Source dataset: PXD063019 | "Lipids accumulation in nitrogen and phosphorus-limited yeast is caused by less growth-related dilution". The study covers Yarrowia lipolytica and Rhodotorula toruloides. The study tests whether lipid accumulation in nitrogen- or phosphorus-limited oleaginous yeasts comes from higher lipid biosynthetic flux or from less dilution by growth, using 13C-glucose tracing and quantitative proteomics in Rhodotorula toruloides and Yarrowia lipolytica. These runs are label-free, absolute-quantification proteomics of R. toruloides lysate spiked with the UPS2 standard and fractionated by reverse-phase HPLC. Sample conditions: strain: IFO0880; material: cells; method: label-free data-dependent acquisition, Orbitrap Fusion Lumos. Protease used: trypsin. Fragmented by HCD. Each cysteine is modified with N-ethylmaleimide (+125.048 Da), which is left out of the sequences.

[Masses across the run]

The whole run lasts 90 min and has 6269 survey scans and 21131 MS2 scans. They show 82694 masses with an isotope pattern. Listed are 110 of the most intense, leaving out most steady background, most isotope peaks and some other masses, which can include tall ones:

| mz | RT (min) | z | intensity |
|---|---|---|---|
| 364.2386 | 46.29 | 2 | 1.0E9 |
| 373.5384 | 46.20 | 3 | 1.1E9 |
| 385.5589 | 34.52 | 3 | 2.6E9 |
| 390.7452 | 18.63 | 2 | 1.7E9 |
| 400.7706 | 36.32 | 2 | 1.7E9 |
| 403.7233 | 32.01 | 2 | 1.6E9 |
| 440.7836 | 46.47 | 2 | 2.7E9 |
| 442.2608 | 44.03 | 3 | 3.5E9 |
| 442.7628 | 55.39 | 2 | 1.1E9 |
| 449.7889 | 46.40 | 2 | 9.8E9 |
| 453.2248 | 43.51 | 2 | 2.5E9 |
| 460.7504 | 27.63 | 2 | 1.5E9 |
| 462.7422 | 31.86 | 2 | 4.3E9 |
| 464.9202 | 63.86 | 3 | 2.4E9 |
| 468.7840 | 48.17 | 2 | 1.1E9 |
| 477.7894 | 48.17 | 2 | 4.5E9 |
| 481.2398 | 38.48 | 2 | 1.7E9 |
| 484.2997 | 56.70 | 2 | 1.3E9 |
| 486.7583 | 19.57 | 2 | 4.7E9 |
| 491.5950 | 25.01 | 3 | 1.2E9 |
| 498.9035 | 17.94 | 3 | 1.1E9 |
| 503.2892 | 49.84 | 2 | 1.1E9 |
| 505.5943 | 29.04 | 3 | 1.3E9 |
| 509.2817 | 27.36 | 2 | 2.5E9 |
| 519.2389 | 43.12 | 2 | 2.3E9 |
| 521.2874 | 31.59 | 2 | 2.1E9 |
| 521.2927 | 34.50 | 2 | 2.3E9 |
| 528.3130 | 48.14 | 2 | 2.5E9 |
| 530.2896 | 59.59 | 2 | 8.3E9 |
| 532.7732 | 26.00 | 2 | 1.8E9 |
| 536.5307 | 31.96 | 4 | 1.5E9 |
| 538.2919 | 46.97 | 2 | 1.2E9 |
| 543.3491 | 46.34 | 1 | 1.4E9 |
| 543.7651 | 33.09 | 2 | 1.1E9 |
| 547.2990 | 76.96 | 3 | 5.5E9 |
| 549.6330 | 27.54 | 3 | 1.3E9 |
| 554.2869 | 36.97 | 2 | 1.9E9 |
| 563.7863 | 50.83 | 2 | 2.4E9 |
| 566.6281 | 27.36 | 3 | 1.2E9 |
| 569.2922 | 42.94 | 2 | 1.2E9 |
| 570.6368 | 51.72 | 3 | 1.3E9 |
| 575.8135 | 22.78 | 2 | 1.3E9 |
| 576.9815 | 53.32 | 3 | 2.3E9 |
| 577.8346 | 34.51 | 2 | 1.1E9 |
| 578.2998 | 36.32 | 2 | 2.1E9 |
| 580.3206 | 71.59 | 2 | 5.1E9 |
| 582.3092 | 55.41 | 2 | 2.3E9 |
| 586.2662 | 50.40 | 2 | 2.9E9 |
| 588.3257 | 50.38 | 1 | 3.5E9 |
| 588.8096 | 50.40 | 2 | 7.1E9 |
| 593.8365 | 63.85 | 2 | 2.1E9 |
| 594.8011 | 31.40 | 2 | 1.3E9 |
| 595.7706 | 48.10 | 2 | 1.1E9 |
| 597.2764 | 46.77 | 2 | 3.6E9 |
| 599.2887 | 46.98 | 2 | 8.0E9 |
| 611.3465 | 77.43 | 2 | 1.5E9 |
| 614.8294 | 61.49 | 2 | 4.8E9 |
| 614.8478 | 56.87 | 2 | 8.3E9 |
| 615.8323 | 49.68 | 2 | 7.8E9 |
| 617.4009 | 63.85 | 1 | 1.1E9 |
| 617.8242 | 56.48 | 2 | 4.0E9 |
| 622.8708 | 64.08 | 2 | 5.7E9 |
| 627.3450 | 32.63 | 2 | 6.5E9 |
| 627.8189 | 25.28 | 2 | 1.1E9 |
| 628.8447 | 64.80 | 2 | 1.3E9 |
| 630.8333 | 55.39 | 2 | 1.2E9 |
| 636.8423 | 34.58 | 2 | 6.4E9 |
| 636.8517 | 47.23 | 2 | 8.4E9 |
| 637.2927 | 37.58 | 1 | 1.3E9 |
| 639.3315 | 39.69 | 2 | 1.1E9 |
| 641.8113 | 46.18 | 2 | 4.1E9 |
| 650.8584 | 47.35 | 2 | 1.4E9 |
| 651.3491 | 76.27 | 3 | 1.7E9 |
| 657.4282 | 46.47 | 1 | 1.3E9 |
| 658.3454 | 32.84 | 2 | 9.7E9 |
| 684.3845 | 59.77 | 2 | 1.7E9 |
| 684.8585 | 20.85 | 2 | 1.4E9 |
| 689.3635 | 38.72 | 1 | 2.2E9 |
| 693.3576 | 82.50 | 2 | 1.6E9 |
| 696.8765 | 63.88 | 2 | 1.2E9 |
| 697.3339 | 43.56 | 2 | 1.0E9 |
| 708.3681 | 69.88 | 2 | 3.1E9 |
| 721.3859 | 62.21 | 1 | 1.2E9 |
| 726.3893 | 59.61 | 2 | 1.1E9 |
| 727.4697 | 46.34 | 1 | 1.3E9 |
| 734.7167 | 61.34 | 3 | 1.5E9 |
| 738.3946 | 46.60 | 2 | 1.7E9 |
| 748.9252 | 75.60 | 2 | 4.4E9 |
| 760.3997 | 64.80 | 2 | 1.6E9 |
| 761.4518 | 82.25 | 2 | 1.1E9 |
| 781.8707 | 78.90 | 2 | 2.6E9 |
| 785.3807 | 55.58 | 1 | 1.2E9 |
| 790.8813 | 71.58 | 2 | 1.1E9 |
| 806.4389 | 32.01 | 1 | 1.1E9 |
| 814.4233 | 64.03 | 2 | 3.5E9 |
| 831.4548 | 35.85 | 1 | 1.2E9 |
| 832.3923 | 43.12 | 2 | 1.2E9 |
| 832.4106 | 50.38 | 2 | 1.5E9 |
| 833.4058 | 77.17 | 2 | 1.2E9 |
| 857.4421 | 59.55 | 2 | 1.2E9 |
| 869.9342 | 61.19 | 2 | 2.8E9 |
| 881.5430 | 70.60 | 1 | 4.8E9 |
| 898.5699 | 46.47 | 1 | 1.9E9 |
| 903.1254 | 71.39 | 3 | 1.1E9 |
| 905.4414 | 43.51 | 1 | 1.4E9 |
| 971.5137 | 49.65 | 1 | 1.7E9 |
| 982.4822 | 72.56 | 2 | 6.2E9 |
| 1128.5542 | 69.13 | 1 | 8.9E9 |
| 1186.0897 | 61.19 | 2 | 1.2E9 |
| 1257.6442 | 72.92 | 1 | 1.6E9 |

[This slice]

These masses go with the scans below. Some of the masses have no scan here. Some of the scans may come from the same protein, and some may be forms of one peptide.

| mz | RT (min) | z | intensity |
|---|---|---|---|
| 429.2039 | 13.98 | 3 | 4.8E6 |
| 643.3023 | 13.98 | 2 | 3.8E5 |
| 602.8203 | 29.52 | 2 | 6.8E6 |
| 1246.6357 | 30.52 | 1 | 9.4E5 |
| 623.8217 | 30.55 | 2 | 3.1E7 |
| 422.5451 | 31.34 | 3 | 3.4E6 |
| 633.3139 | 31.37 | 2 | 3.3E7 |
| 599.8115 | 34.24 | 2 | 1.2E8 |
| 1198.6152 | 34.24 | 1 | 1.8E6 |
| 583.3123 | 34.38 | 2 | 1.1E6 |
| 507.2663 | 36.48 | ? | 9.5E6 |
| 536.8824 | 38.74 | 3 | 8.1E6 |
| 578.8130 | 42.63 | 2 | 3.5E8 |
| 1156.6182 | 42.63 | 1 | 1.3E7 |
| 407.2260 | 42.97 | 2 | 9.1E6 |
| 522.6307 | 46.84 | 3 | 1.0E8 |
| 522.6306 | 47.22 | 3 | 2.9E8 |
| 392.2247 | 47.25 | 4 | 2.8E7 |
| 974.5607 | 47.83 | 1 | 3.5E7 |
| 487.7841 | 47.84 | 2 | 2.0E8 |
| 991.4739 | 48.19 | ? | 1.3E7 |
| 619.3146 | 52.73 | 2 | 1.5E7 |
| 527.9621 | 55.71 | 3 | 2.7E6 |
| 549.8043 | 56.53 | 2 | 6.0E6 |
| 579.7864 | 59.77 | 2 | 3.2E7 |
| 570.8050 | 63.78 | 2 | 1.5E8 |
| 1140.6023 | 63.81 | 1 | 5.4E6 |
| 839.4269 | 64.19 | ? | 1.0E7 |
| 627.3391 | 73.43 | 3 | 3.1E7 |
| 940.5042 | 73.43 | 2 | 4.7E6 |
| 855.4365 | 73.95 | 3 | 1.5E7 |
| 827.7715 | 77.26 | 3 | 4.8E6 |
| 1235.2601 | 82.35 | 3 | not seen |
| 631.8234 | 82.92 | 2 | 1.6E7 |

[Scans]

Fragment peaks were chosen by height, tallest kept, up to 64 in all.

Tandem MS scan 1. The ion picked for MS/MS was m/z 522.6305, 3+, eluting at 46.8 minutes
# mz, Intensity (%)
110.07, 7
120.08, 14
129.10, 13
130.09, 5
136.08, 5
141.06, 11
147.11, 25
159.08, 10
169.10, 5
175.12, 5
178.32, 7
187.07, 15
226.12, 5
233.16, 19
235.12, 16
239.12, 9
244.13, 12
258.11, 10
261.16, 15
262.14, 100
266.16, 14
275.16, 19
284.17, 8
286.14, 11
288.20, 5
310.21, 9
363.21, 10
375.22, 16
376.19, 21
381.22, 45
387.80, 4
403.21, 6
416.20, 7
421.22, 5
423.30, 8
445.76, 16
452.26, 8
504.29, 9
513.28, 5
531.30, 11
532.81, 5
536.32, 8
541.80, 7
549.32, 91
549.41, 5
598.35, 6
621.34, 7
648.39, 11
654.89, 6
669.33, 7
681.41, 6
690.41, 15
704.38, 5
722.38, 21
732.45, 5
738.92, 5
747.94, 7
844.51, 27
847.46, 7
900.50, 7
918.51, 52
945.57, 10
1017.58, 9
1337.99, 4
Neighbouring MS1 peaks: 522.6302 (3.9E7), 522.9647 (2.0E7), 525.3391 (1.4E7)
Annotated peaks: 110.07 immonium H, 129.10 y1-H2O, 130.09 y1-NH3, 147.11 y1, 159.08 a2, 169.10 PA internal, 187.07 b2, 235.12 PH internal, 239.12 HT internal, 258.11 b3, 275.16 y5++, 284.17 y2, 363.21 y3-H2O, 381.22 y3, 403.21 PAPH internal, 452.26 y4, 532.81 y10-H2O++, 541.80 y10++, 549.32 y5, 598.35 y11++, 621.34 b6, 648.39 y6, 654.89 y12++, 681.41 y13-H2O++, 690.41 y13++, 704.38 b7-H2O, 722.38 b7, 738.92 y14-H2O++, 747.94 y14++, 844.51 y8, 900.50 b9-H2O, 918.51 b9, 945.57 y9, 1017.58 b10
Potential peptides:
  ADALLHTPVVPAPHK (confidence 99%)
Source protein: Elongation factor Ts, mitochondrial (FGENESH: predicted gene_17.84, A0A0K3CS77)

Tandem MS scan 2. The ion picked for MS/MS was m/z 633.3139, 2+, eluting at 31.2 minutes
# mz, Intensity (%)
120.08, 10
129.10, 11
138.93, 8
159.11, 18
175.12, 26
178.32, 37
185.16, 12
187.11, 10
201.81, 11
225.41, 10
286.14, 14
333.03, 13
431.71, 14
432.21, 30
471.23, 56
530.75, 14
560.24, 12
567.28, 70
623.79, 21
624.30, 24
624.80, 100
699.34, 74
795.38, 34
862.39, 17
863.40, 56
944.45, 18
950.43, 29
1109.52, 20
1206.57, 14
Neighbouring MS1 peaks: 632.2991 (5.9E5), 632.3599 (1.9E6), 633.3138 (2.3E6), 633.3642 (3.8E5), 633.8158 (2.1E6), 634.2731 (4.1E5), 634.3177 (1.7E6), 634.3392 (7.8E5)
Annotated peaks: 120.08 immonium F, 175.12 y1, 471.23 b4, 567.28 y5, 624.80 parent-NH3++, 699.34 b6, 1109.52 y10
Potential peptides:
  RQADLDASSFR (confidence 95%)
Source protein: DNA polymerase (FGENESH: predicted gene_1.226, A0A0K3C7E2)

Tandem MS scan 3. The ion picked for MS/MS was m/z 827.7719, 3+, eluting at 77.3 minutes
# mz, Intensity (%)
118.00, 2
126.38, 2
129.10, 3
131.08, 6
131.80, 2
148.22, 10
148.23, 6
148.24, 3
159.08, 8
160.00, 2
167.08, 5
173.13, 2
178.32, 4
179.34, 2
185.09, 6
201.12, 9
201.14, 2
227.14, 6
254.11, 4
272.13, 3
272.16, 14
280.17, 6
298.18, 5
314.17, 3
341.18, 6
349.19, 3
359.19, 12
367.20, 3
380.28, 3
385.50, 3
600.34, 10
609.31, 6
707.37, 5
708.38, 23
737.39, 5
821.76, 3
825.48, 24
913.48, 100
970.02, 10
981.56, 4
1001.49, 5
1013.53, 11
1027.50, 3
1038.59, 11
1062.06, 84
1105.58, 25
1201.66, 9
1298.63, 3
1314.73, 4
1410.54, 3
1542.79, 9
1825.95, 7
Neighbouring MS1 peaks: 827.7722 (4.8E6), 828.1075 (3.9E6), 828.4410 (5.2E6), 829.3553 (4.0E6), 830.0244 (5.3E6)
Annotated peaks: 129.10 y1-H2O, 131.08 a2, 159.08 b2, 167.08 SP-H2O internal, 173.13 LS-CO internal, 185.09 SP internal, 201.12 LS internal, 272.16 b3, 280.17 LSP-H2O internal, 298.18 LSP internal, 341.18 b4-H2O, 359.19 b4, 600.34 y5, 737.39 y20+++, 821.76 parent-H2O+++, 825.48 y7, 913.48 y16++, 970.02 y17++, 981.56 y9, 1013.53 y18++, 1038.59 y10, 1062.06 y19++, 1105.58 y20++, 1201.66 y11, 1314.73 y12, 1542.79 y13, 1825.95 y16
Potential peptides:
  SALSPSLPSVCLYGGVPKPEQVK (confidence 99%)
Source protein: RNA helicase (FGENESH: predicted gene_6.237, A0A0K3CCH8)

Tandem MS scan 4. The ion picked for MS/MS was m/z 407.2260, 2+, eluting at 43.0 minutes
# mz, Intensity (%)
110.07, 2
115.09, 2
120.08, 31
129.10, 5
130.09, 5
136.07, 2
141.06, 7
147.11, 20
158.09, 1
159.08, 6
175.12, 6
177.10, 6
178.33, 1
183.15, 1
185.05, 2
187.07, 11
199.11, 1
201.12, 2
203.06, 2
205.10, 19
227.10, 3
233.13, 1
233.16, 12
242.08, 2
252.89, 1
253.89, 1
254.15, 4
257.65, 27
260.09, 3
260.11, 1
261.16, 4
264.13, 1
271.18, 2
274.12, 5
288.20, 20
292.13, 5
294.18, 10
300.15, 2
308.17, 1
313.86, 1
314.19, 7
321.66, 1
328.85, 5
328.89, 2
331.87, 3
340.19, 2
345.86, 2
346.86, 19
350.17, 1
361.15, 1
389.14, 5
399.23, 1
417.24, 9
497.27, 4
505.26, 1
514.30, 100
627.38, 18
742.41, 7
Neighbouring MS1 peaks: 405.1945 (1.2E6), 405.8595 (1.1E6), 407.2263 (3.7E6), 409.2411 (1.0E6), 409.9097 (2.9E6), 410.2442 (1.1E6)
Annotated peaks: 158.09 y1-NH3, 159.08 a2, 175.12 y1, 187.07 b2, 199.11 PE-CO internal, 227.10 PE internal, 257.65 y4++, 271.18 y2-NH3, 288.20 y2, 300.15 b3, 314.19 y5++, 340.19 LPE internal, 399.23 y3-H2O, 417.24 y3, 497.27 y4-NH3, 514.30 y4, 627.38 y5, 742.41 y6
Potential peptides:
  ADLPELR (confidence 90%)
Source protein: RHTO0S11e05952g1_1 (RHTO0S_11e05952g, A0A061B7J5)

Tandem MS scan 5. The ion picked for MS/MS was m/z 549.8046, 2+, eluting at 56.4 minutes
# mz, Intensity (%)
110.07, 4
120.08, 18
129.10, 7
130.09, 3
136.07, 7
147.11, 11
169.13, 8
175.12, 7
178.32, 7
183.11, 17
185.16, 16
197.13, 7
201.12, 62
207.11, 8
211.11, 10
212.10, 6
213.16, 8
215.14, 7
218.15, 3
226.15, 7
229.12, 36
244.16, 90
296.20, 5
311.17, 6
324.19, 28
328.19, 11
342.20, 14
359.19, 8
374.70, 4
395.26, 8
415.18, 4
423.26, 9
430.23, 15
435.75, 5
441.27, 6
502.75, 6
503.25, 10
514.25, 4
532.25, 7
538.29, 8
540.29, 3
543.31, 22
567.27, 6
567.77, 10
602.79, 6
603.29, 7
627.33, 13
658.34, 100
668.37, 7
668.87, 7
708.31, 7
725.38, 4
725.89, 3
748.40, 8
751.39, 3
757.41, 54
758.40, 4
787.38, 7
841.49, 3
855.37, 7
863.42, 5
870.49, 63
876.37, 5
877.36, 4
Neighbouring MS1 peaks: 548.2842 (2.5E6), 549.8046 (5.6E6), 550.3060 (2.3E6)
Annotated peaks: 129.10 y1-H2O, 130.09 y1-NH3, 147.11 y1, 185.16 VL-CO internal, 201.12 a2, 211.11 b2-H2O, 213.16 VL internal, 226.15 y2-H2O, 229.12 b2, 244.16 y2, 324.19 b3-H2O, 328.19 LVD internal, 342.20 b3, 359.19 y3, 415.18 DIAD internal, 423.26 b4-H2O, 430.23 y4, 435.75 y8++, 441.27 b4, 538.29 b5-H2O, 543.31 y5, 658.34 y6, 757.41 y7, 870.49 y8
Potential peptides:
  EVLVDIADPK (confidence 99%)
Source protein: Protein arginine methyltransferase NDUFAF7 (FGENESH: predicted gene_1.70, A0A0K3C3Q9)

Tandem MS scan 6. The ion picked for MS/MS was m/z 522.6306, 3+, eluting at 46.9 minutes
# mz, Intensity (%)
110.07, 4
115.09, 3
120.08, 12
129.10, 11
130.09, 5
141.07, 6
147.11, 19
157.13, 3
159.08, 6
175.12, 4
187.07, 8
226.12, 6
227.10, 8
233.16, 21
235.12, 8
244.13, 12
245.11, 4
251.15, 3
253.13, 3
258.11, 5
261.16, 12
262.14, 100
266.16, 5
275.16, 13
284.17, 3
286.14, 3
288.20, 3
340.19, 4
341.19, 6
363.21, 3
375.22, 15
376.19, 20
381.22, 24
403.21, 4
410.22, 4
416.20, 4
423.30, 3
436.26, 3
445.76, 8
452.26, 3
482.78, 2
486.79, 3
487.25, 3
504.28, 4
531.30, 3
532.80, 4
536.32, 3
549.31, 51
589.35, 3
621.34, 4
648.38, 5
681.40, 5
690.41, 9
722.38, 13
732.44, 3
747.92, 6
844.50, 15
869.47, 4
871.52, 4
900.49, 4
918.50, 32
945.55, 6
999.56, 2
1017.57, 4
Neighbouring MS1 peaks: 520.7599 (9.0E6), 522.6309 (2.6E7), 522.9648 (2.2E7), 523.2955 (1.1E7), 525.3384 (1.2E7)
The same precursor as scan 1 and at about the same time. Recurring here: scan 1's y4, y5, y5++, y6, y8, y9, y13++ and y14++.
Annotated peaks: 110.07 immonium H, 129.10 y1-H2O, 130.09 y1-NH3, 147.11 y1, 159.08 a2, 187.07 b2, 235.12 PH internal, 251.15 LH internal, 258.11 b3, 275.16 y5++, 284.17 y2, 363.21 y3-H2O, 381.22 y3, 403.21 PAPH internal, 410.22 b8++, 452.26 y4, 532.80 y10-H2O++, 549.31 y5, 589.35 y11-H2O++, 621.34 b6, 648.38 y6, 681.40 y13-H2O++, 690.41 y13++, 722.38 b7, 747.92 y14++, 844.50 y8, 900.49 b9-H2O, 918.50 b9, 945.55 y9, 999.56 b10-H2O, 1017.57 b10
Potential peptides:
  ADALLHTPVVPAPHK (confidence 99%)
Source protein: Elongation factor Ts, mitochondrial (FGENESH: predicted gene_17.84, A0A0K3CS77)

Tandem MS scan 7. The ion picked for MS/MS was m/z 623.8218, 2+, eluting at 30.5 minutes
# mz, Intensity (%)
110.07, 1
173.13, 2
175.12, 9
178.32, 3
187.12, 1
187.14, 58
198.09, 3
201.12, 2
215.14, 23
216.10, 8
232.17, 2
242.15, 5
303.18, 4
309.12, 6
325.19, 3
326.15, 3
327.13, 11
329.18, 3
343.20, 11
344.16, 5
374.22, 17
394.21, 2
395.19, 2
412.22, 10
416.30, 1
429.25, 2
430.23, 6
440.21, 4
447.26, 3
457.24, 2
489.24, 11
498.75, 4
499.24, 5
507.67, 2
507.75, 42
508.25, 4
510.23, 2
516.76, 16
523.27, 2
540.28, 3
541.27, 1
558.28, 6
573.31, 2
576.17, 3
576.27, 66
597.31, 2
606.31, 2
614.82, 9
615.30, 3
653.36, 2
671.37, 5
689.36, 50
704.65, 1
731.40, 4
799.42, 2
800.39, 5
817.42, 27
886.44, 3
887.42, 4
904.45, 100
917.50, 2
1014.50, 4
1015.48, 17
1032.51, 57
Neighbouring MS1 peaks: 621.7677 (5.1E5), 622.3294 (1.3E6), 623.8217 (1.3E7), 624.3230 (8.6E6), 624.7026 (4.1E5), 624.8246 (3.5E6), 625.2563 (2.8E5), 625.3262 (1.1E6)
Annotated peaks: 173.13 IS-CO internal, 175.12 y1, 187.14 a2, 198.09 QS-H2O internal, 201.12 IS internal, 215.14 b2, 216.10 QS internal, 242.15 LQ internal, 303.18 y2, 325.19 b3-H2O, 326.15 QSQ-H2O internal, 329.18 LQS internal, 343.20 b3, 344.16 QSQ internal, 374.22 y3, 412.22 b4-H2O, 430.23 b4, 457.24 LQSQ internal, 489.24 y4, 507.75 y9-H2O++, 508.25 y9-NH3++, 516.76 y9++, 540.28 b5-H2O, 558.28 b5, 576.27 y5, 614.82 parent-H2O++, 615.30 parent-NH3++, 653.36 b6-H2O, 671.37 b6, 689.36 y6, 800.39 y7-NH3, 817.42 y7, 886.44 y8-H2O, 887.42 y8-NH3, 904.45 y8, 1014.50 y9-H2O, 1015.48 y9-NH3, 1032.51 y9
Potential peptides:
  TLQSQISDAQR (confidence 99%)
Source protein: DNA polymerase (FGENESH: predicted gene_1.226, A0A0K3C7E2)

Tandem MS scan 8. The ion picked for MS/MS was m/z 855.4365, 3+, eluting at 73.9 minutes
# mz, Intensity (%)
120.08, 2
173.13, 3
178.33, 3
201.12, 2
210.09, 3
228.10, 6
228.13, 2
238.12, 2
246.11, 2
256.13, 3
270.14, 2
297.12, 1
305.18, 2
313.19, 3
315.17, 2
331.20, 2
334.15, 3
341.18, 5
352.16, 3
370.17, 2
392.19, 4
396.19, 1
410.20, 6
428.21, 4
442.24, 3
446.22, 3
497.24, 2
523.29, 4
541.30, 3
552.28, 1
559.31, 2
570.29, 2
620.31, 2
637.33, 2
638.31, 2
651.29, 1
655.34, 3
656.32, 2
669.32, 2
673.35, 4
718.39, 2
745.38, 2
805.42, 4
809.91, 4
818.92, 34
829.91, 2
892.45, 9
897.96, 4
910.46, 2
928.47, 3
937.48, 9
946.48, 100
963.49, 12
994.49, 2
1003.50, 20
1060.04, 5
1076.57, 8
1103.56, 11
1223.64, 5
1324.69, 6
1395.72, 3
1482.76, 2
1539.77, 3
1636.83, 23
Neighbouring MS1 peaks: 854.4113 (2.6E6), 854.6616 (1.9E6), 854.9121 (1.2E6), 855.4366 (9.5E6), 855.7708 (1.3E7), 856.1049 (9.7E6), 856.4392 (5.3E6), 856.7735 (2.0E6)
Annotated peaks: 120.08 immonium F, 173.13 SI-CO internal, 201.12 SI internal, 228.10 b3-H2O, 228.13 LN internal, 238.12 PSA-H2O internal, 246.11 b3, 256.13 PSA internal, 305.18 y3, 315.17 SLN internal, 341.18 b4-H2O, 370.17 NPSA internal, 410.20 PSAPG internal, 428.21 b5-H2O, 442.24 y4, 446.22 b5, 497.24 PSAPGS internal, 541.30 b6-H2O, 559.31 b6, 655.34 b7-H2O, 656.32 b7-NH3, 673.35 b7, 718.39 y6, 805.42 y7, 809.91 y16-H2O++, 818.92 y16++, 892.45 y8, 897.96 y18++, 910.46 b10-H2O, 928.47 b10, 937.48 y19-H2O++, 946.48 y19++, 963.49 y9, 994.49 y20-H2O++, 1003.50 y20++, 1060.04 y21++, 1076.57 y10, 1103.56 y22++, 1223.64 y11, 1324.69 y12, 1395.72 y13, 1482.76 y14, 1539.77 y15, 1636.83 y16
Potential peptides:
  ASSISLNPSAPGSATFLASSYLHASK (confidence 65%)
  ASSISINPSAPGSATFLASSYLHASK (confidence 35%)
Source protein: Elongation factor Ts, mitochondrial (FGENESH: predicted gene_17.84, A0A0K3CS77)

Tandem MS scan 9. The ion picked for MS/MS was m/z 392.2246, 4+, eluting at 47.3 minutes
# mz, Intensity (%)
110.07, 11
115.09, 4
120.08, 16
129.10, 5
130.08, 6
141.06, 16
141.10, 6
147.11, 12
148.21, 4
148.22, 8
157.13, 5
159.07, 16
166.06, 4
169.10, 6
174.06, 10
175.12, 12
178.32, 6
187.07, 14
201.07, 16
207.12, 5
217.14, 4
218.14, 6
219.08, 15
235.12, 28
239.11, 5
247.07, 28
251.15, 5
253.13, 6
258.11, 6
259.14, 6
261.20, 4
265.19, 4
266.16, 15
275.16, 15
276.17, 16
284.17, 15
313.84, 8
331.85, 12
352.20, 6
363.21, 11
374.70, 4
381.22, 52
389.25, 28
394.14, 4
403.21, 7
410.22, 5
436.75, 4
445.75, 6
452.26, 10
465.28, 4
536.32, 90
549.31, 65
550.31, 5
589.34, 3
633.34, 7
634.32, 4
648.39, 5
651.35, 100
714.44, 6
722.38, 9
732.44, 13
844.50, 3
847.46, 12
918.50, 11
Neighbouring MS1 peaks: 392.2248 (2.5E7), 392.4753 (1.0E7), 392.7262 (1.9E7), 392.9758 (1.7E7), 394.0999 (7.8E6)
Same neutral mass as scan 1, at another charge. Shared peaks include that scan's y1, y2, y3, y4, y5, y5++, y6 and y8.
Annotated peaks: 110.07 immonium H, 129.10 y1-H2O, 130.08 y1-NH3, 147.11 y1, 159.07 a2, 187.07 b2, 258.11 b3, 275.16 y5++, 284.17 y2, 352.20 LHT internal, 363.21 y3-H2O, 381.22 y3, 403.21 PAPH internal, 410.22 b8++, 452.26 y4, 465.28 LLHT internal, 549.31 y5, 589.34 y11-H2O++, 648.39 y6, 722.38 b7, 844.50 y8, 918.50 b9
Potential peptides:
  ADALLHTPVVPAPHK (confidence 99%)
Source protein: Elongation factor Ts, mitochondrial (FGENESH: predicted gene_17.84, A0A0K3CS77)

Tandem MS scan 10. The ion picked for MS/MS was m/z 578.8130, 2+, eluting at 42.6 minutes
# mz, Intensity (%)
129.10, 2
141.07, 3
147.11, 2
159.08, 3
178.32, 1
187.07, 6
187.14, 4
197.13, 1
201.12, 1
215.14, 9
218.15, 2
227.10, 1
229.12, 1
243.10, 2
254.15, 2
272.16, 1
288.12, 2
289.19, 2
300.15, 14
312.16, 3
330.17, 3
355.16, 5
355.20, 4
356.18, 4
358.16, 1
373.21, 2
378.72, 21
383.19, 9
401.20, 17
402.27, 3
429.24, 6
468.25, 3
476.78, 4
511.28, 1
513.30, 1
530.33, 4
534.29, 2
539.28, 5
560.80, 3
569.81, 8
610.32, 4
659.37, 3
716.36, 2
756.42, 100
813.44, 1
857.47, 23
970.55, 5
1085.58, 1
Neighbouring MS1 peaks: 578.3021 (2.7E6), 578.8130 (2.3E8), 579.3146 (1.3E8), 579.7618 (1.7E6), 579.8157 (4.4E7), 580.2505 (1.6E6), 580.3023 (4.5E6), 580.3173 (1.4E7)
Annotated peaks: 129.10 y1-H2O, 147.11 y1, 159.08 a2, 187.07 b2, 187.14 LT-CO internal, 197.13 LT-H2O internal, 201.12 y2-NH3, 215.14 LT internal, 218.15 y2, 227.10 PE internal, 229.12 DL internal, 272.16 a3, 289.19 y3, 300.15 b3, 312.16 DLT-H2O internal, 330.17 DLT internal, 355.16 PEQ internal, 373.21 a4, 378.72 y7++, 383.19 b4-H2O, 401.20 b4, 402.27 y4, 429.24 y8++, 468.25 PEQL internal, 476.78 y9-H2O++, 513.30 y5-NH3, 530.33 y5, 534.29 y10-H2O++, 539.28 PEQLA internal, 569.81 parent-H2O++, 610.32 PEQLAA internal, 659.37 y6, 756.42 y7, 857.47 y8, 970.55 y9, 1085.58 y10
Potential peptides:
  ADLTPEQLAAK (confidence 99%)
Source protein: RNA helicase (FGENESH: predicted gene_6.237, A0A0K3CCH8)

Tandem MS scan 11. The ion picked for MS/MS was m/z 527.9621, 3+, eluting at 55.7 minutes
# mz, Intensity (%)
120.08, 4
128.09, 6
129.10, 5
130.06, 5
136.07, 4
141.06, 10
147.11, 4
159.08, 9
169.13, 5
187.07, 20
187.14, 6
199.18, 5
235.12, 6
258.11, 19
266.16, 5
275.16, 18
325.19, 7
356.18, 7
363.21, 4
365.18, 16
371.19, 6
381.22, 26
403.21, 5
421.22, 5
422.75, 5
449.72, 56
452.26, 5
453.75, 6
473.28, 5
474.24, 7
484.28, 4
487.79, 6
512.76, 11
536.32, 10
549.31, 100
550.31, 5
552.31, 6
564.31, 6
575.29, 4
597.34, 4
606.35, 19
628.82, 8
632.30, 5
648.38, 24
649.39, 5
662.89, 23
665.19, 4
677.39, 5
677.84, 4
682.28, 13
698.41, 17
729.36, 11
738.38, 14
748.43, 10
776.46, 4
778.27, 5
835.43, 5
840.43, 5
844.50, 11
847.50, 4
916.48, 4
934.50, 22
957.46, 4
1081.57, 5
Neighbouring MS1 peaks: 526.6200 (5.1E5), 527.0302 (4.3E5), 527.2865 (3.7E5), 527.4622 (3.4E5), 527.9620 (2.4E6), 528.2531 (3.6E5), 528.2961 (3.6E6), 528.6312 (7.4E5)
Relative to scan 6, the neutral mass is about 15.99 Da heavier. The peaks in common include that scan's b3, y1, y3, y4, y5, y5++, y6 and y8. Moved by the same mass, divided by the ion's charge: that scan's b7 to 738.38, b9 to 934.50, y13++ to 698.41.
Annotated peaks: 129.10 y1-H2O, 147.11 y1, 159.08 a2, 187.07 b2, 235.12 PH internal, 258.11 b3, 275.16 y5++, 363.21 y3-H2O, 371.19 b4, 381.22 y3, 403.21 PAPH internal, 422.75 y8++, 452.26 y4, 473.28 y9++, 484.28 b5, 549.31 y5, 597.34 y11-H2O++, 606.35 y11++, 648.38 y6, 662.89 y12++, 698.41 y13++, 738.38 b7, 835.43 b8, 844.50 y8, 916.48 b9-H2O, 934.50 b9, 1081.57 y10-NH3
Potential peptides:
  ADALLH[Oxidation]TPVVPAPHK (confidence 90%)
Source protein: Elongation factor Ts, mitochondrial (FGENESH: predicted gene_17.84, A0A0K3CS77)

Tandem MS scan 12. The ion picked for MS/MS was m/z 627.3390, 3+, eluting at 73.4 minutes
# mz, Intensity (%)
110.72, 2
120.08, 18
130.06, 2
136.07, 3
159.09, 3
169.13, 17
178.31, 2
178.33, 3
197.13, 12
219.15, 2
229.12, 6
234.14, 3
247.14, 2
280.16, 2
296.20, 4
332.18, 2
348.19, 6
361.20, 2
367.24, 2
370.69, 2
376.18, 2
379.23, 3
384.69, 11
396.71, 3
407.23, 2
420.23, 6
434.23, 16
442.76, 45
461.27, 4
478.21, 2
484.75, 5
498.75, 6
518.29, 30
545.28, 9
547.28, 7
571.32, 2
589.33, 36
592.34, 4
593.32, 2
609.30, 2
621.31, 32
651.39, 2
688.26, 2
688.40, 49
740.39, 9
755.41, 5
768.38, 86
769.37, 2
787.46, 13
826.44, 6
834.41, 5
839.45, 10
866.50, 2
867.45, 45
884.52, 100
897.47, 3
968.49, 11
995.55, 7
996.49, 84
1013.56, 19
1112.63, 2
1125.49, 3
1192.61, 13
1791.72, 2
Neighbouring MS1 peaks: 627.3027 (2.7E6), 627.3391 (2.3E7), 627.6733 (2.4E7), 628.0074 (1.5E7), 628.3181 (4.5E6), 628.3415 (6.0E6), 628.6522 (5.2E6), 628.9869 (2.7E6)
Annotated peaks: 120.08 immonium F, 136.07 immonium Y, 169.13 PV-CO internal, 197.13 PV internal, 219.15 FV-CO internal, 229.12 VE internal, 234.14 y2, 247.14 FV internal, 296.20 PVV internal, 348.19 y3, 361.20 b3, 367.24 PVVA internal, 376.18 b6-NH3++, 384.69 b6++, 434.23 b7++, 442.76 y9++, 461.27 y4, 498.75 b8++, 518.29 y5, 547.28 b9++, 571.32 y6-H2O, 589.33 y6, 621.31 b5, 688.40 y7, 740.39 a6, 768.38 b6, 787.46 y8, 839.45 a7, 866.50 y9-H2O, 867.45 b7, 884.52 y9, 968.49 a8, 995.55 y10-H2O, 996.49 b8, 1013.56 y10, 1112.63 y11, 1192.61 b10
Potential peptides:
  RFGPYFVEPVVAGLNSK (confidence 99%)
Source protein: Proteasome subunit beta (AAT19DRAFT_13129, A0A061AVP2)

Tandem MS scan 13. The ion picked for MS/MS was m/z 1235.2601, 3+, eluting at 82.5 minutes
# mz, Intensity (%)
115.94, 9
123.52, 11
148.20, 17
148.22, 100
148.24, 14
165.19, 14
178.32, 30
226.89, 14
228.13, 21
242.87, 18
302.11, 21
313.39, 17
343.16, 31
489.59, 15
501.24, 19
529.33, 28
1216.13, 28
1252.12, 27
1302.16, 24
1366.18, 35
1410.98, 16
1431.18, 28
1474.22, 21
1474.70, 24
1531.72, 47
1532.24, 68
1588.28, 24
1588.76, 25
Annotated peaks: 228.13 b2, 343.16 b3, 529.33 y5, 1216.13 y22++, 1302.16 y24++, 1366.18 y26++, 1474.22 y28++, 1531.72 y29++, 1588.28 y30++
Potential peptides:
  VQDWIDSEGATATAEDFDEQREQLQAAVAPITAK (confidence 90%)
Source protein: non-chaperonin molecular chaperone ATPase (FGENESH: predicted gene_1.540, A0A0K3C4V2)

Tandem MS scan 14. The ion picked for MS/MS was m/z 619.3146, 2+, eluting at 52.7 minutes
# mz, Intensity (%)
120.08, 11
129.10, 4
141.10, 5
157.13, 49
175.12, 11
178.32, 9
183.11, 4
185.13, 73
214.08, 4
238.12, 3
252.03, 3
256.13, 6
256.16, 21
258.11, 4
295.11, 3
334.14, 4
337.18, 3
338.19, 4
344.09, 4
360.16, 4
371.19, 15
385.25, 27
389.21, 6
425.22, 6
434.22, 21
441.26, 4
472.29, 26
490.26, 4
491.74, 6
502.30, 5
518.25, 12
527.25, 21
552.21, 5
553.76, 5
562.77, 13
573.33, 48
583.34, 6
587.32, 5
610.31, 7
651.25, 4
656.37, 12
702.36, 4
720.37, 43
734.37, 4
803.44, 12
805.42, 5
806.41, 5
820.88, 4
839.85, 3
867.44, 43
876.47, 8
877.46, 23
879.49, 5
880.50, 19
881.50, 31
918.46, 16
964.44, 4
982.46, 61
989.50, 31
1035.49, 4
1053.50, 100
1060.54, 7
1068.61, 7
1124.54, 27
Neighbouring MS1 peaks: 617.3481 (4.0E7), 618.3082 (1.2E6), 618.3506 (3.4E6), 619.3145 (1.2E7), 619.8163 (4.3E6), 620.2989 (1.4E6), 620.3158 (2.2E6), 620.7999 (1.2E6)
Annotated peaks: 120.08 immonium F, 157.13 a2, 175.12 y1, 185.13 b2, 256.16 b3, 258.11 AAD internal, 295.11 FM[Oxidation] internal, 334.14 ADF internal, 371.19 b4, 385.25 y3, 425.22 y7-H2O++, 434.22 y7++, 472.29 y4, 491.74 y8++, 518.25 y9-H2O++, 527.25 y9++, 553.76 y10-H2O++, 562.77 y10++, 573.33 y5, 587.32 parent-CH4SO++, 610.31 parent-H2O++, 656.37 y6-CH4SO, 702.36 y6-H2O, 720.37 y6, 803.44 y7-CH4SO, 867.44 y7, 918.46 y8-CH4SO, 982.46 y8, 989.50 y9-CH4SO, 1035.49 y9-H2O, 1053.50 y9, 1060.54 y10-CH4SO, 1124.54 y10
Potential peptides:
  LAADFM[Oxidation]TSPLR (confidence 99%)
Source protein: RNA helicase (FGENESH: predicted gene_6.237, A0A0K3CCH8)

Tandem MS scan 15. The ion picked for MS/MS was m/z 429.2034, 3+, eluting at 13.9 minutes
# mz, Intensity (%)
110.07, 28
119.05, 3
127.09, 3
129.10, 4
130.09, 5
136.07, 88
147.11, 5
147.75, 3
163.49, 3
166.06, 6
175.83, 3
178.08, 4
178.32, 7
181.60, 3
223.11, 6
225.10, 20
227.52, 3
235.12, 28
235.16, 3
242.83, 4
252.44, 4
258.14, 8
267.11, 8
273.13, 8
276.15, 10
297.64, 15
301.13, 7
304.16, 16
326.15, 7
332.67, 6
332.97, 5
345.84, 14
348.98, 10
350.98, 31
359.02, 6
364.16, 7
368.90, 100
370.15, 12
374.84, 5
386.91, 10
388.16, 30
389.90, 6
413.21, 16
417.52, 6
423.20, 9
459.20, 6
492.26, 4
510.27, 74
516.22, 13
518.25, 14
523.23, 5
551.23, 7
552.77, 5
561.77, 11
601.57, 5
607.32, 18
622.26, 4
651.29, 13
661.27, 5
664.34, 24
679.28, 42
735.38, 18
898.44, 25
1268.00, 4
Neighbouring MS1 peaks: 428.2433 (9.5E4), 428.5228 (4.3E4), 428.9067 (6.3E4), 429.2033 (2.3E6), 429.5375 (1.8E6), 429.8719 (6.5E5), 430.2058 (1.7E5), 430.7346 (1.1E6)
Annotated peaks: 110.07 immonium H, 129.10 y1-H2O, 130.09 y1-NH3, 136.07 immonium Y, 147.11 y1, 223.11 a2, 225.10 SH internal, 235.12 PH internal, 258.14 y2-H2O, 267.11 b4-H2O++, 273.13 HY-CO internal, 276.15 y2, 301.13 HY internal, 304.16 y5++, 332.67 y6++, 345.84 y9+++, 364.16 PHE internal, 370.15 b3-H2O, 374.84 y10+++, 388.16 b3, 413.21 y3, 423.20 parent-H2O+++, 510.27 y4, 518.25 y9++, 523.23 a4, 551.23 b4, 552.77 y10-H2O++, 561.77 y10++, 607.32 y5, 622.26 b5, 651.29 a6, 661.27 b6-H2O, 664.34 y6, 679.28 b6, 735.38 y7, 898.44 y8
Potential peptides:
  YSHYAGPPHEK (confidence 99%)
Source protein: SRF-type transcription factor RlmA (AAT19DRAFT_12203, A0A2T0AFK9)

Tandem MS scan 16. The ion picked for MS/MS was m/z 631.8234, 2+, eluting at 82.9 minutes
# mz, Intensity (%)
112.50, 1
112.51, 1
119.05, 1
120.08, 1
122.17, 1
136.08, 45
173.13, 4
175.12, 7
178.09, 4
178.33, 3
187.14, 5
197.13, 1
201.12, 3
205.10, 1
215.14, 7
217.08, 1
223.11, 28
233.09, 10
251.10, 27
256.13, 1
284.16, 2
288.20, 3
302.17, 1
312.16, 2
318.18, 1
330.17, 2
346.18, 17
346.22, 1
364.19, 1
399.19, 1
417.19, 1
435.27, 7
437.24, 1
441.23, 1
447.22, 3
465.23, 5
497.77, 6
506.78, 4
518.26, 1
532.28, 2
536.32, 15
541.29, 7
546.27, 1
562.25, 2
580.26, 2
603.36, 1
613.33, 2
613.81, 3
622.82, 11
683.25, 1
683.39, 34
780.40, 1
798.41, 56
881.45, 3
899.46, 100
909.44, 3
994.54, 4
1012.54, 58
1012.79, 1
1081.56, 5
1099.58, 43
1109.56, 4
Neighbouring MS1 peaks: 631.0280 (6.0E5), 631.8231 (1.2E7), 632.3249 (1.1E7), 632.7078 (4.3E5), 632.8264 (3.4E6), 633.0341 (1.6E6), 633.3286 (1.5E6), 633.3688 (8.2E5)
Annotated peaks: 120.08 immonium F, 136.08 immonium Y, 173.13 SL-CO internal, 175.12 y1, 187.14 LT-CO internal, 197.13 LT-H2O internal, 201.12 SL internal, 215.14 LT internal, 217.08 TD internal, 223.11 a2, 233.09 b2-H2O, 251.10 b2, 284.16 SLT-H2O internal, 288.20 y2, 302.17 SLT internal, 312.16 LTD-H2O internal, 330.17 LTD internal, 346.18 b3-H2O, 364.19 b3, 417.19 SLTD internal, 435.27 y3, 437.24 a4, 441.23 y7-H2O++, 447.22 b4-H2O, 465.23 b4, 497.77 y8-H2O++, 506.78 y8++, 536.32 y4, 541.29 y9-H2O++, 562.25 b5-H2O, 580.26 b5, 622.82 parent-H2O++, 683.39 y5, 780.40 y6-H2O, 798.41 y6, 881.45 y7-H2O, 899.46 y7, 994.54 y8-H2O, 1012.54 y8, 1081.56 y9-H2O, 1099.58 y9
Potential peptides:
  YSLTDFTFIR (confidence 99%)
Source protein: cAMP-dependent protein kinase (AAT19DRAFT_16605, A0A2T0A3U3)

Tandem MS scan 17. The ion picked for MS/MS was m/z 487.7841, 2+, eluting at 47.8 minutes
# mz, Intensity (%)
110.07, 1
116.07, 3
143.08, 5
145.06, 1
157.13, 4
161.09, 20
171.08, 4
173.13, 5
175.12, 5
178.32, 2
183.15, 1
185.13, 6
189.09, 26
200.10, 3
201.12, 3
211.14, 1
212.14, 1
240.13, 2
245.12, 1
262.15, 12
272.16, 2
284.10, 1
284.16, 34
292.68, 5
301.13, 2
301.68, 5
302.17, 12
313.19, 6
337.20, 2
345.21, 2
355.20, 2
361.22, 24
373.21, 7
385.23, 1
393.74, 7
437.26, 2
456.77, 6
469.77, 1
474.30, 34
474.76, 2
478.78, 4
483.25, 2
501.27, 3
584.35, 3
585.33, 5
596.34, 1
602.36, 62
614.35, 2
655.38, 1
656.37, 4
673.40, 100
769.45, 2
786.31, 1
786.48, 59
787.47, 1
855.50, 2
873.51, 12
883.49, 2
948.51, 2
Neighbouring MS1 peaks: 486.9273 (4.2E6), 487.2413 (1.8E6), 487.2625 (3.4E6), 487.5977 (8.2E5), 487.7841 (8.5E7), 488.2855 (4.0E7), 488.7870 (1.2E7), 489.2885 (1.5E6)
Annotated peaks: 157.13 LA-CO internal, 161.09 a2, 171.08 b2-H2O, 173.13 SL-CO internal, 175.12 y1, 185.13 LA internal, 189.09 b2, 200.10 AQ internal, 201.12 SL internal, 245.12 y2-NH3, 262.15 y2, 272.16 SLA internal, 284.16 b3-H2O, 292.68 y5-H2O++, 301.68 y5++, 302.17 b3, 313.19 LAQ internal, 337.20 y6++, 345.21 a4, 355.20 b4-H2O, 361.22 y3, 373.21 b4, 385.23 y7-NH3++, 393.74 y7++, 437.26 y8++, 474.30 y4, 478.78 parent-H2O++, 483.25 b5-H2O, 501.27 b5, 584.35 y5-H2O, 585.33 y5-NH3, 596.34 b6-H2O, 602.36 y5, 614.35 b6, 655.38 y6-H2O, 656.37 y6-NH3, 673.40 y6, 769.45 y7-NH3, 786.48 y7, 855.50 y8-H2O, 873.51 y8
Potential peptides:
  TSLAQIVSR (confidence 99%)
Source protein: Elongation factor Ts, mitochondrial (FGENESH: predicted gene_17.84, A0A0K3CS77)

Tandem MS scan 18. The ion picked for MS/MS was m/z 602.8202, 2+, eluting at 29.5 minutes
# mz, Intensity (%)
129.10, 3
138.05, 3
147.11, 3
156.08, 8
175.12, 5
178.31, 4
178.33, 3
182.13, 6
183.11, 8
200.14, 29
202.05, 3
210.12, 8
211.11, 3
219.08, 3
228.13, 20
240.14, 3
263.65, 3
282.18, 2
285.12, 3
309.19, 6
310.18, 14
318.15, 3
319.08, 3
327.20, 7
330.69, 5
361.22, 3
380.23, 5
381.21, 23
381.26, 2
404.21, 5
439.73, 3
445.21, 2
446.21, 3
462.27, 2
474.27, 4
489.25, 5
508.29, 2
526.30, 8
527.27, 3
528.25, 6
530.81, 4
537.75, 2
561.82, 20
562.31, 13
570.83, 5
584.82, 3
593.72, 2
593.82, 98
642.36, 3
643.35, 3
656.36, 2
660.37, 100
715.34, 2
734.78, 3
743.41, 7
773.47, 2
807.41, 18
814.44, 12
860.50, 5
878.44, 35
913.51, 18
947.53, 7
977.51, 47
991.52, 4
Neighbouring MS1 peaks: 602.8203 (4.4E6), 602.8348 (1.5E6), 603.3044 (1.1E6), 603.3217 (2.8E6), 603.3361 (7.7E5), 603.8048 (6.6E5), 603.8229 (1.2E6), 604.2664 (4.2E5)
Annotated peaks: 175.12 y1, 200.14 a2, 210.12 b2-H2O, 211.11 b2-NH3, 219.08 AM[Oxidation] internal, 228.13 b2, 309.19 b3-H2O, 310.18 b3-NH3, 318.15 VAM[Oxidation] internal, 327.20 b3, 330.69 y6++, 361.22 y3, 380.23 b4-H2O, 381.21 b4-NH3, 404.21 y7++, 439.73 y8++, 462.27 y4, 527.27 b5-H2O, 528.25 b5-NH3, 570.83 parent-CH4SO++, 593.82 parent-H2O++, 642.36 y6-H2O, 643.35 y6-NH3, 660.37 y6, 743.41 y7-CH4SO, 807.41 y7, 814.44 y8-CH4SO, 878.44 y8, 913.51 y9-CH4SO, 977.51 y9
Potential peptides:
  QVVAM[Oxidation]PTTSVR (confidence 99%)
Source protein: Elongation factor Ts, mitochondrial (FGENESH: predicted gene_17.84, A0A0K3CS77)

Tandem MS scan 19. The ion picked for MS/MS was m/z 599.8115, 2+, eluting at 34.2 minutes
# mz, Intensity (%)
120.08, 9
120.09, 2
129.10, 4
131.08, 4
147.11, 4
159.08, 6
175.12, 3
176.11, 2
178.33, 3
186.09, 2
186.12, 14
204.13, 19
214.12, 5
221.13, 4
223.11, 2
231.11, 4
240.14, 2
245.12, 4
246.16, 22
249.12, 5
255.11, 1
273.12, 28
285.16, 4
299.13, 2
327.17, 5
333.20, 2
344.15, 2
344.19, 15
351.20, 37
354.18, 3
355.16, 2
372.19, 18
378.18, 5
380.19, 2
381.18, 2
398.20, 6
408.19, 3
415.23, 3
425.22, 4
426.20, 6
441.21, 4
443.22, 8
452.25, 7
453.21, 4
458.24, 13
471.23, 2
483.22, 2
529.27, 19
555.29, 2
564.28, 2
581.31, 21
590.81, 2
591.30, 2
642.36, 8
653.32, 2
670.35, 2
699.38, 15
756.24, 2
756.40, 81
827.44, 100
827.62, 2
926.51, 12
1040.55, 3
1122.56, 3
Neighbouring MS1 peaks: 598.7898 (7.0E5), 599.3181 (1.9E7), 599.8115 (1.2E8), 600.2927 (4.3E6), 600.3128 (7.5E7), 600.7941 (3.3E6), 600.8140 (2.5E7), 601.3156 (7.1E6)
Annotated peaks: 131.08 a2, 159.08 b2, 175.12 y1, 186.09 AN internal, 186.12 NV-CO internal, 214.12 NV internal, 245.12 a3, 246.16 y2, 255.11 b3-H2O, 273.12 b3, 285.16 ANV internal, 344.15 y3-NH3, 344.19 a4, 354.18 b4-H2O, 355.16 b4-NH3, 372.19 b4, 415.23 a5, 425.22 b5-H2O, 426.20 b5-NH3, 441.21 y4-NH3, 443.22 b5, 458.24 y4, 483.22 b6-NH3, 529.27 y5, 590.81 parent-H2O++, 591.30 parent-NH3++, 642.36 y6, 670.35 b8, 699.38 y7, 756.40 y8, 827.44 y9, 926.51 y10, 1040.55 y11
Potential peptides:
  SANVAGGLAPDAR (confidence 99%)
Source protein: Endoplasmic reticulum transmembrane protein (Rt10032_c22g6548, A0A511KQA1)

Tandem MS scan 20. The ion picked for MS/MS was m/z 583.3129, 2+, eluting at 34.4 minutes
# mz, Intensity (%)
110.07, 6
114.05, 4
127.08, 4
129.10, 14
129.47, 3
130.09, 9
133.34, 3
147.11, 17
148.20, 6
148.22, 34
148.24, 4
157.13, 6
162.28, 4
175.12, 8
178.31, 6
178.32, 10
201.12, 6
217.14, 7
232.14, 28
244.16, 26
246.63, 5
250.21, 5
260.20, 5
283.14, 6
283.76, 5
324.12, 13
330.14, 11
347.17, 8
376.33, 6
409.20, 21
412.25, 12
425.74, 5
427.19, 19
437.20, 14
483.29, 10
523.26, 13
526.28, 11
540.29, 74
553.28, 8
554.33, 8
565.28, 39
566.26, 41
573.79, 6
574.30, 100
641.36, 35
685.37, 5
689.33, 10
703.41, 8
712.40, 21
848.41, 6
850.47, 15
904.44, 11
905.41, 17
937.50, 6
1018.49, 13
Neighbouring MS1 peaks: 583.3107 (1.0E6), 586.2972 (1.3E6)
Annotated peaks: 129.10 y1-H2O, 130.09 y1-NH3, 147.11 y1, 244.16 y2, 324.12 b3-NH3, 412.25 y4, 437.20 b4-NH3, 483.29 y5, 554.33 y6, 574.30 parent-H2O++, 641.36 y7, 712.40 y8, 904.44 b10-H2O
Potential peptides:
  QPDLASAAPAPK (confidence 98%)
Source protein: Protein arginine methyltransferase NDUFAF7 (FGENESH: predicted gene_1.70, A0A0K3C3Q9)

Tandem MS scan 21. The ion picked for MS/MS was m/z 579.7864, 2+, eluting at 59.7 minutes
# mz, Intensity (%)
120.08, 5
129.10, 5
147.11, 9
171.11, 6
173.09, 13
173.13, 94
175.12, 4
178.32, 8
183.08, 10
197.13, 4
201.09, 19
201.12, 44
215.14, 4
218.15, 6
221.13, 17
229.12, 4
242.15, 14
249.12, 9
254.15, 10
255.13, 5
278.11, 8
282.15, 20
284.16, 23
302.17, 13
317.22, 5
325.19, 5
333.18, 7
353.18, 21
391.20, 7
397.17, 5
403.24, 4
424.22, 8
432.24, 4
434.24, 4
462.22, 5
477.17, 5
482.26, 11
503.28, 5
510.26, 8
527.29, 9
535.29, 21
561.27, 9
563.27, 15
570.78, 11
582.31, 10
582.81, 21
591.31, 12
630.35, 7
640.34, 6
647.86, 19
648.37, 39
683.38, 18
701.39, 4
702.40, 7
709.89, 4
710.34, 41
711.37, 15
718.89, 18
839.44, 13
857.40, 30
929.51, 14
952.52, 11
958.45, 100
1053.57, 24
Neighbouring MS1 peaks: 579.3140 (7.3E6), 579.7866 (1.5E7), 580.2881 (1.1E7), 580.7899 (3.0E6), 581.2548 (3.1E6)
Annotated peaks: 120.08 immonium F, 129.10 y1-H2O, 147.11 y1, 173.13 a2, 197.13 IT-H2O internal, 201.12 b2, 215.14 IT internal, 221.13 TF-CO internal, 249.12 TF internal, 284.16 b3-H2O, 302.17 b3, 462.22 y4, 563.27 y5, 570.78 parent-H2O++, 710.34 y6, 857.40 y7, 958.45 y8
Potential peptides:
  SITFFTEADK (confidence 99%)
Source protein: RNA helicase (FGENESH: predicted gene_6.237, A0A0K3CCH8)
Apparently also in the isolation window: EAVAALQTLQAHADVAK (3+), giving 201.09 b2, 218.15 y2, 317.22 y3, 432.24 y4, 503.28 y5, 640.34 y6, 839.44 y8, 952.52 y9, 1053.57 y10

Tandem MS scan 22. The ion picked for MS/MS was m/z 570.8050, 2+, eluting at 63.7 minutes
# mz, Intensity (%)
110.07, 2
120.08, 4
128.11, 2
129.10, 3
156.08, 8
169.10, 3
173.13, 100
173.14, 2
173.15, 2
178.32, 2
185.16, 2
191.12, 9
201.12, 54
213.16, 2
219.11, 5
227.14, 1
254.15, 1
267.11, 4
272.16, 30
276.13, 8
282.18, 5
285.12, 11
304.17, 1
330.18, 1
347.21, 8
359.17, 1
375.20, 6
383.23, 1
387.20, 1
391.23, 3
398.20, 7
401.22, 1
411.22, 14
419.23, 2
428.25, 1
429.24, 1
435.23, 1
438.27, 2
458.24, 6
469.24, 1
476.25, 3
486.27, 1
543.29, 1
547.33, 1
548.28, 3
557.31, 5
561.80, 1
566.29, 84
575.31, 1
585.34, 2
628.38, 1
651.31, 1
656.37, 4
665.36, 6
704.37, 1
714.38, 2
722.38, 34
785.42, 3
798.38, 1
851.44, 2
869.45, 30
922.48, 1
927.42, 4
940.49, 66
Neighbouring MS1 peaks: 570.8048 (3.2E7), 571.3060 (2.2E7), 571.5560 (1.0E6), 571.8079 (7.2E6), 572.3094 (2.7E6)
Annotated peaks: 110.07 immonium H, 120.08 immonium F, 156.08 y1, 169.10 PA internal, 173.13 a2, 191.12 AF-CO internal, 201.12 b2, 219.11 AF internal, 254.15 b3-H2O, 267.11 y2-H2O, 272.16 b3, 276.13 AFG internal, 282.18 PAI internal, 285.12 y2, 304.17 FGV internal, 375.20 VAFG internal, 391.23 a4, 398.20 y3, 401.22 b4-H2O, 411.22 PAIE internal, 419.23 b4, 435.23 y8++, 458.24 b5-H2O, 469.24 y4, 476.25 b5, 547.33 a6, 548.28 y5-H2O, 557.31 b6-H2O, 561.80 parent-H2O++, 566.29 y5, 575.31 b6, 665.36 y6, 704.37 y7-H2O, 722.38 y7, 851.44 y8-H2O, 869.45 y8, 922.48 y9-H2O, 940.49 y9
Potential peptides:
  TVAFGVPAIEH (confidence 99%)
Source protein: RNA helicase (FGENESH: predicted gene_6.237, A0A0K3CCH8)

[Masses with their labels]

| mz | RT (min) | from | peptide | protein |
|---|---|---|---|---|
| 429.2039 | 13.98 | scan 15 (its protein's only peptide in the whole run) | YSHYAGPPHEK | SRF-type transcription factor RlmA (A0A2T0AFK9) (rests on one peptide) |
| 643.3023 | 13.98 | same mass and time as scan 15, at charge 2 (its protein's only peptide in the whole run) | YSHYAGPPHEK | SRF-type transcription factor RlmA (A0A2T0AFK9) (rests on one peptide) |
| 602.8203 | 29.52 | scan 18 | QVVAM[Oxidation]PTTSVR | Elongation factor Ts, mitochondrial (A0A0K3CS77) |
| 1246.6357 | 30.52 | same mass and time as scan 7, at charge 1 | TLQSQISDAQR | DNA polymerase (A0A0K3C7E2) |
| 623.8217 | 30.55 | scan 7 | TLQSQISDAQR | DNA polymerase (A0A0K3C7E2) |
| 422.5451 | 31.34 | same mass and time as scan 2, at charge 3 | RQADLDASSFR | DNA polymerase (A0A0K3C7E2) |
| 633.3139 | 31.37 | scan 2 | RQADLDASSFR | DNA polymerase (A0A0K3C7E2) |
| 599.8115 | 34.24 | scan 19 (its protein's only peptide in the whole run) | SANVAGGLAPDAR | Endoplasmic reticulum transmembrane protein (A0A511KQA1) (rests on one peptide) |
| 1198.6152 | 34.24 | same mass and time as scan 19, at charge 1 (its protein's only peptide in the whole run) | SANVAGGLAPDAR | Endoplasmic reticulum transmembrane protein (A0A511KQA1) (rests on one peptide) |
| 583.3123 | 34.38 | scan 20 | QPDLASAAPAPK | Protein arginine methyltransferase NDUFAF7 (A0A0K3C3Q9) |
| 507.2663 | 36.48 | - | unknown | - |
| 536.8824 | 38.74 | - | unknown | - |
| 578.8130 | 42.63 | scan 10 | ADLTPEQLAAK | RNA helicase (A0A0K3CCH8) |
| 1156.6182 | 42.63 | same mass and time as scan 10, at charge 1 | ADLTPEQLAAK | RNA helicase (A0A0K3CCH8) |
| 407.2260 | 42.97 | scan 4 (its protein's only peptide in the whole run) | ADLPELR | RHTO0S11e05952g1_1 (A0A061B7J5) (rests on one peptide) |
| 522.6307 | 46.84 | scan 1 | ADALLHTPVVPAPHK | Elongation factor Ts, mitochondrial (A0A0K3CS77) |
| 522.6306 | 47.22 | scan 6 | ADALLHTPVVPAPHK | Elongation factor Ts, mitochondrial (A0A0K3CS77) |
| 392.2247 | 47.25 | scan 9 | ADALLHTPVVPAPHK | Elongation factor Ts, mitochondrial (A0A0K3CS77) |
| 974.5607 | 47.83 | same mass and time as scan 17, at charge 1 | TSLAQIVSR | Elongation factor Ts, mitochondrial (A0A0K3CS77) |
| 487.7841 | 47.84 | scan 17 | TSLAQIVSR | Elongation factor Ts, mitochondrial (A0A0K3CS77) |
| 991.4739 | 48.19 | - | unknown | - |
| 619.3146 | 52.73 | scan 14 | LAADFM[Oxidation]TSPLR | RNA helicase (A0A0K3CCH8) |
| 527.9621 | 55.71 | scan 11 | ADALLH[Oxidation]TPVVPAPHK | Elongation factor Ts, mitochondrial (A0A0K3CS77) |
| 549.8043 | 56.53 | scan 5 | EVLVDIADPK | Protein arginine methyltransferase NDUFAF7 (A0A0K3C3Q9) |
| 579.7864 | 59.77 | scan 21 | SITFFTEADK | RNA helicase (A0A0K3CCH8) |
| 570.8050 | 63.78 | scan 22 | TVAFGVPAIEH | RNA helicase (A0A0K3CCH8) |
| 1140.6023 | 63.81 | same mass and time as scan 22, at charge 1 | TVAFGVPAIEH | RNA helicase (A0A0K3CCH8) |
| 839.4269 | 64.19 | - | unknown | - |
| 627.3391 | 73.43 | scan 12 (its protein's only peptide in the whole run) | RFGPYFVEPVVAGLNSK | Proteasome subunit beta (A0A061AVP2) (rests on one peptide) |
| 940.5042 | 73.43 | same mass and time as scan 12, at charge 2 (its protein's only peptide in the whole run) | RFGPYFVEPVVAGLNSK | Proteasome subunit beta (A0A061AVP2) (rests on one peptide) |
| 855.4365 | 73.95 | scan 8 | ASSISLNPSAPGSATFLASSYLHASK (I or L uncertain) | Elongation factor Ts, mitochondrial (A0A0K3CS77) |
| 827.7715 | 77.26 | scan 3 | SALSPSLPSVCLYGGVPKPEQVK | RNA helicase (A0A0K3CCH8) |
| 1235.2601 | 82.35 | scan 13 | VQDWIDSEGATATAEDFDEQREQLQAAVAPITAK | non-chaperonin molecular chaperone ATPase (A0A0K3C4V2) |
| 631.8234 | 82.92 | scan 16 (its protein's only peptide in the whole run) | YSLTDFTFIR | cAMP-dependent protein kinase (A0A2T0A3U3) (rests on one peptide) |

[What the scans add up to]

- Scans 1, 6, 8, 9, 11, 17 and 18: 4 peptides of Elongation factor Ts, mitochondrial (FGENESH: predicted gene_17.84, A0A0K3CS77). These scans cover residues 170-184, 201-209, 219-244 and 288-298 of its 645 residues.
- Scans 2 and 7: 2 peptides of DNA polymerase (FGENESH: predicted gene_1.226, A0A0K3C7E2). These scans cover residues 190-200 and 1363-1373 of its 1555 residues.
- Scans 3, 10, 14, 21 and 22: 5 peptides of RNA helicase (FGENESH: predicted gene_6.237, A0A0K3CCH8). These scans cover residues 4-14, 225-235, 278-300, 395-405 and 560-569 of its 623 residues.
- Scans 5 and 20: 2 peptides of Protein arginine methyltransferase NDUFAF7 (FGENESH: predicted gene_1.70, A0A0K3C3Q9). These scans cover residues 264-273 and 314-325 of its 521 residues.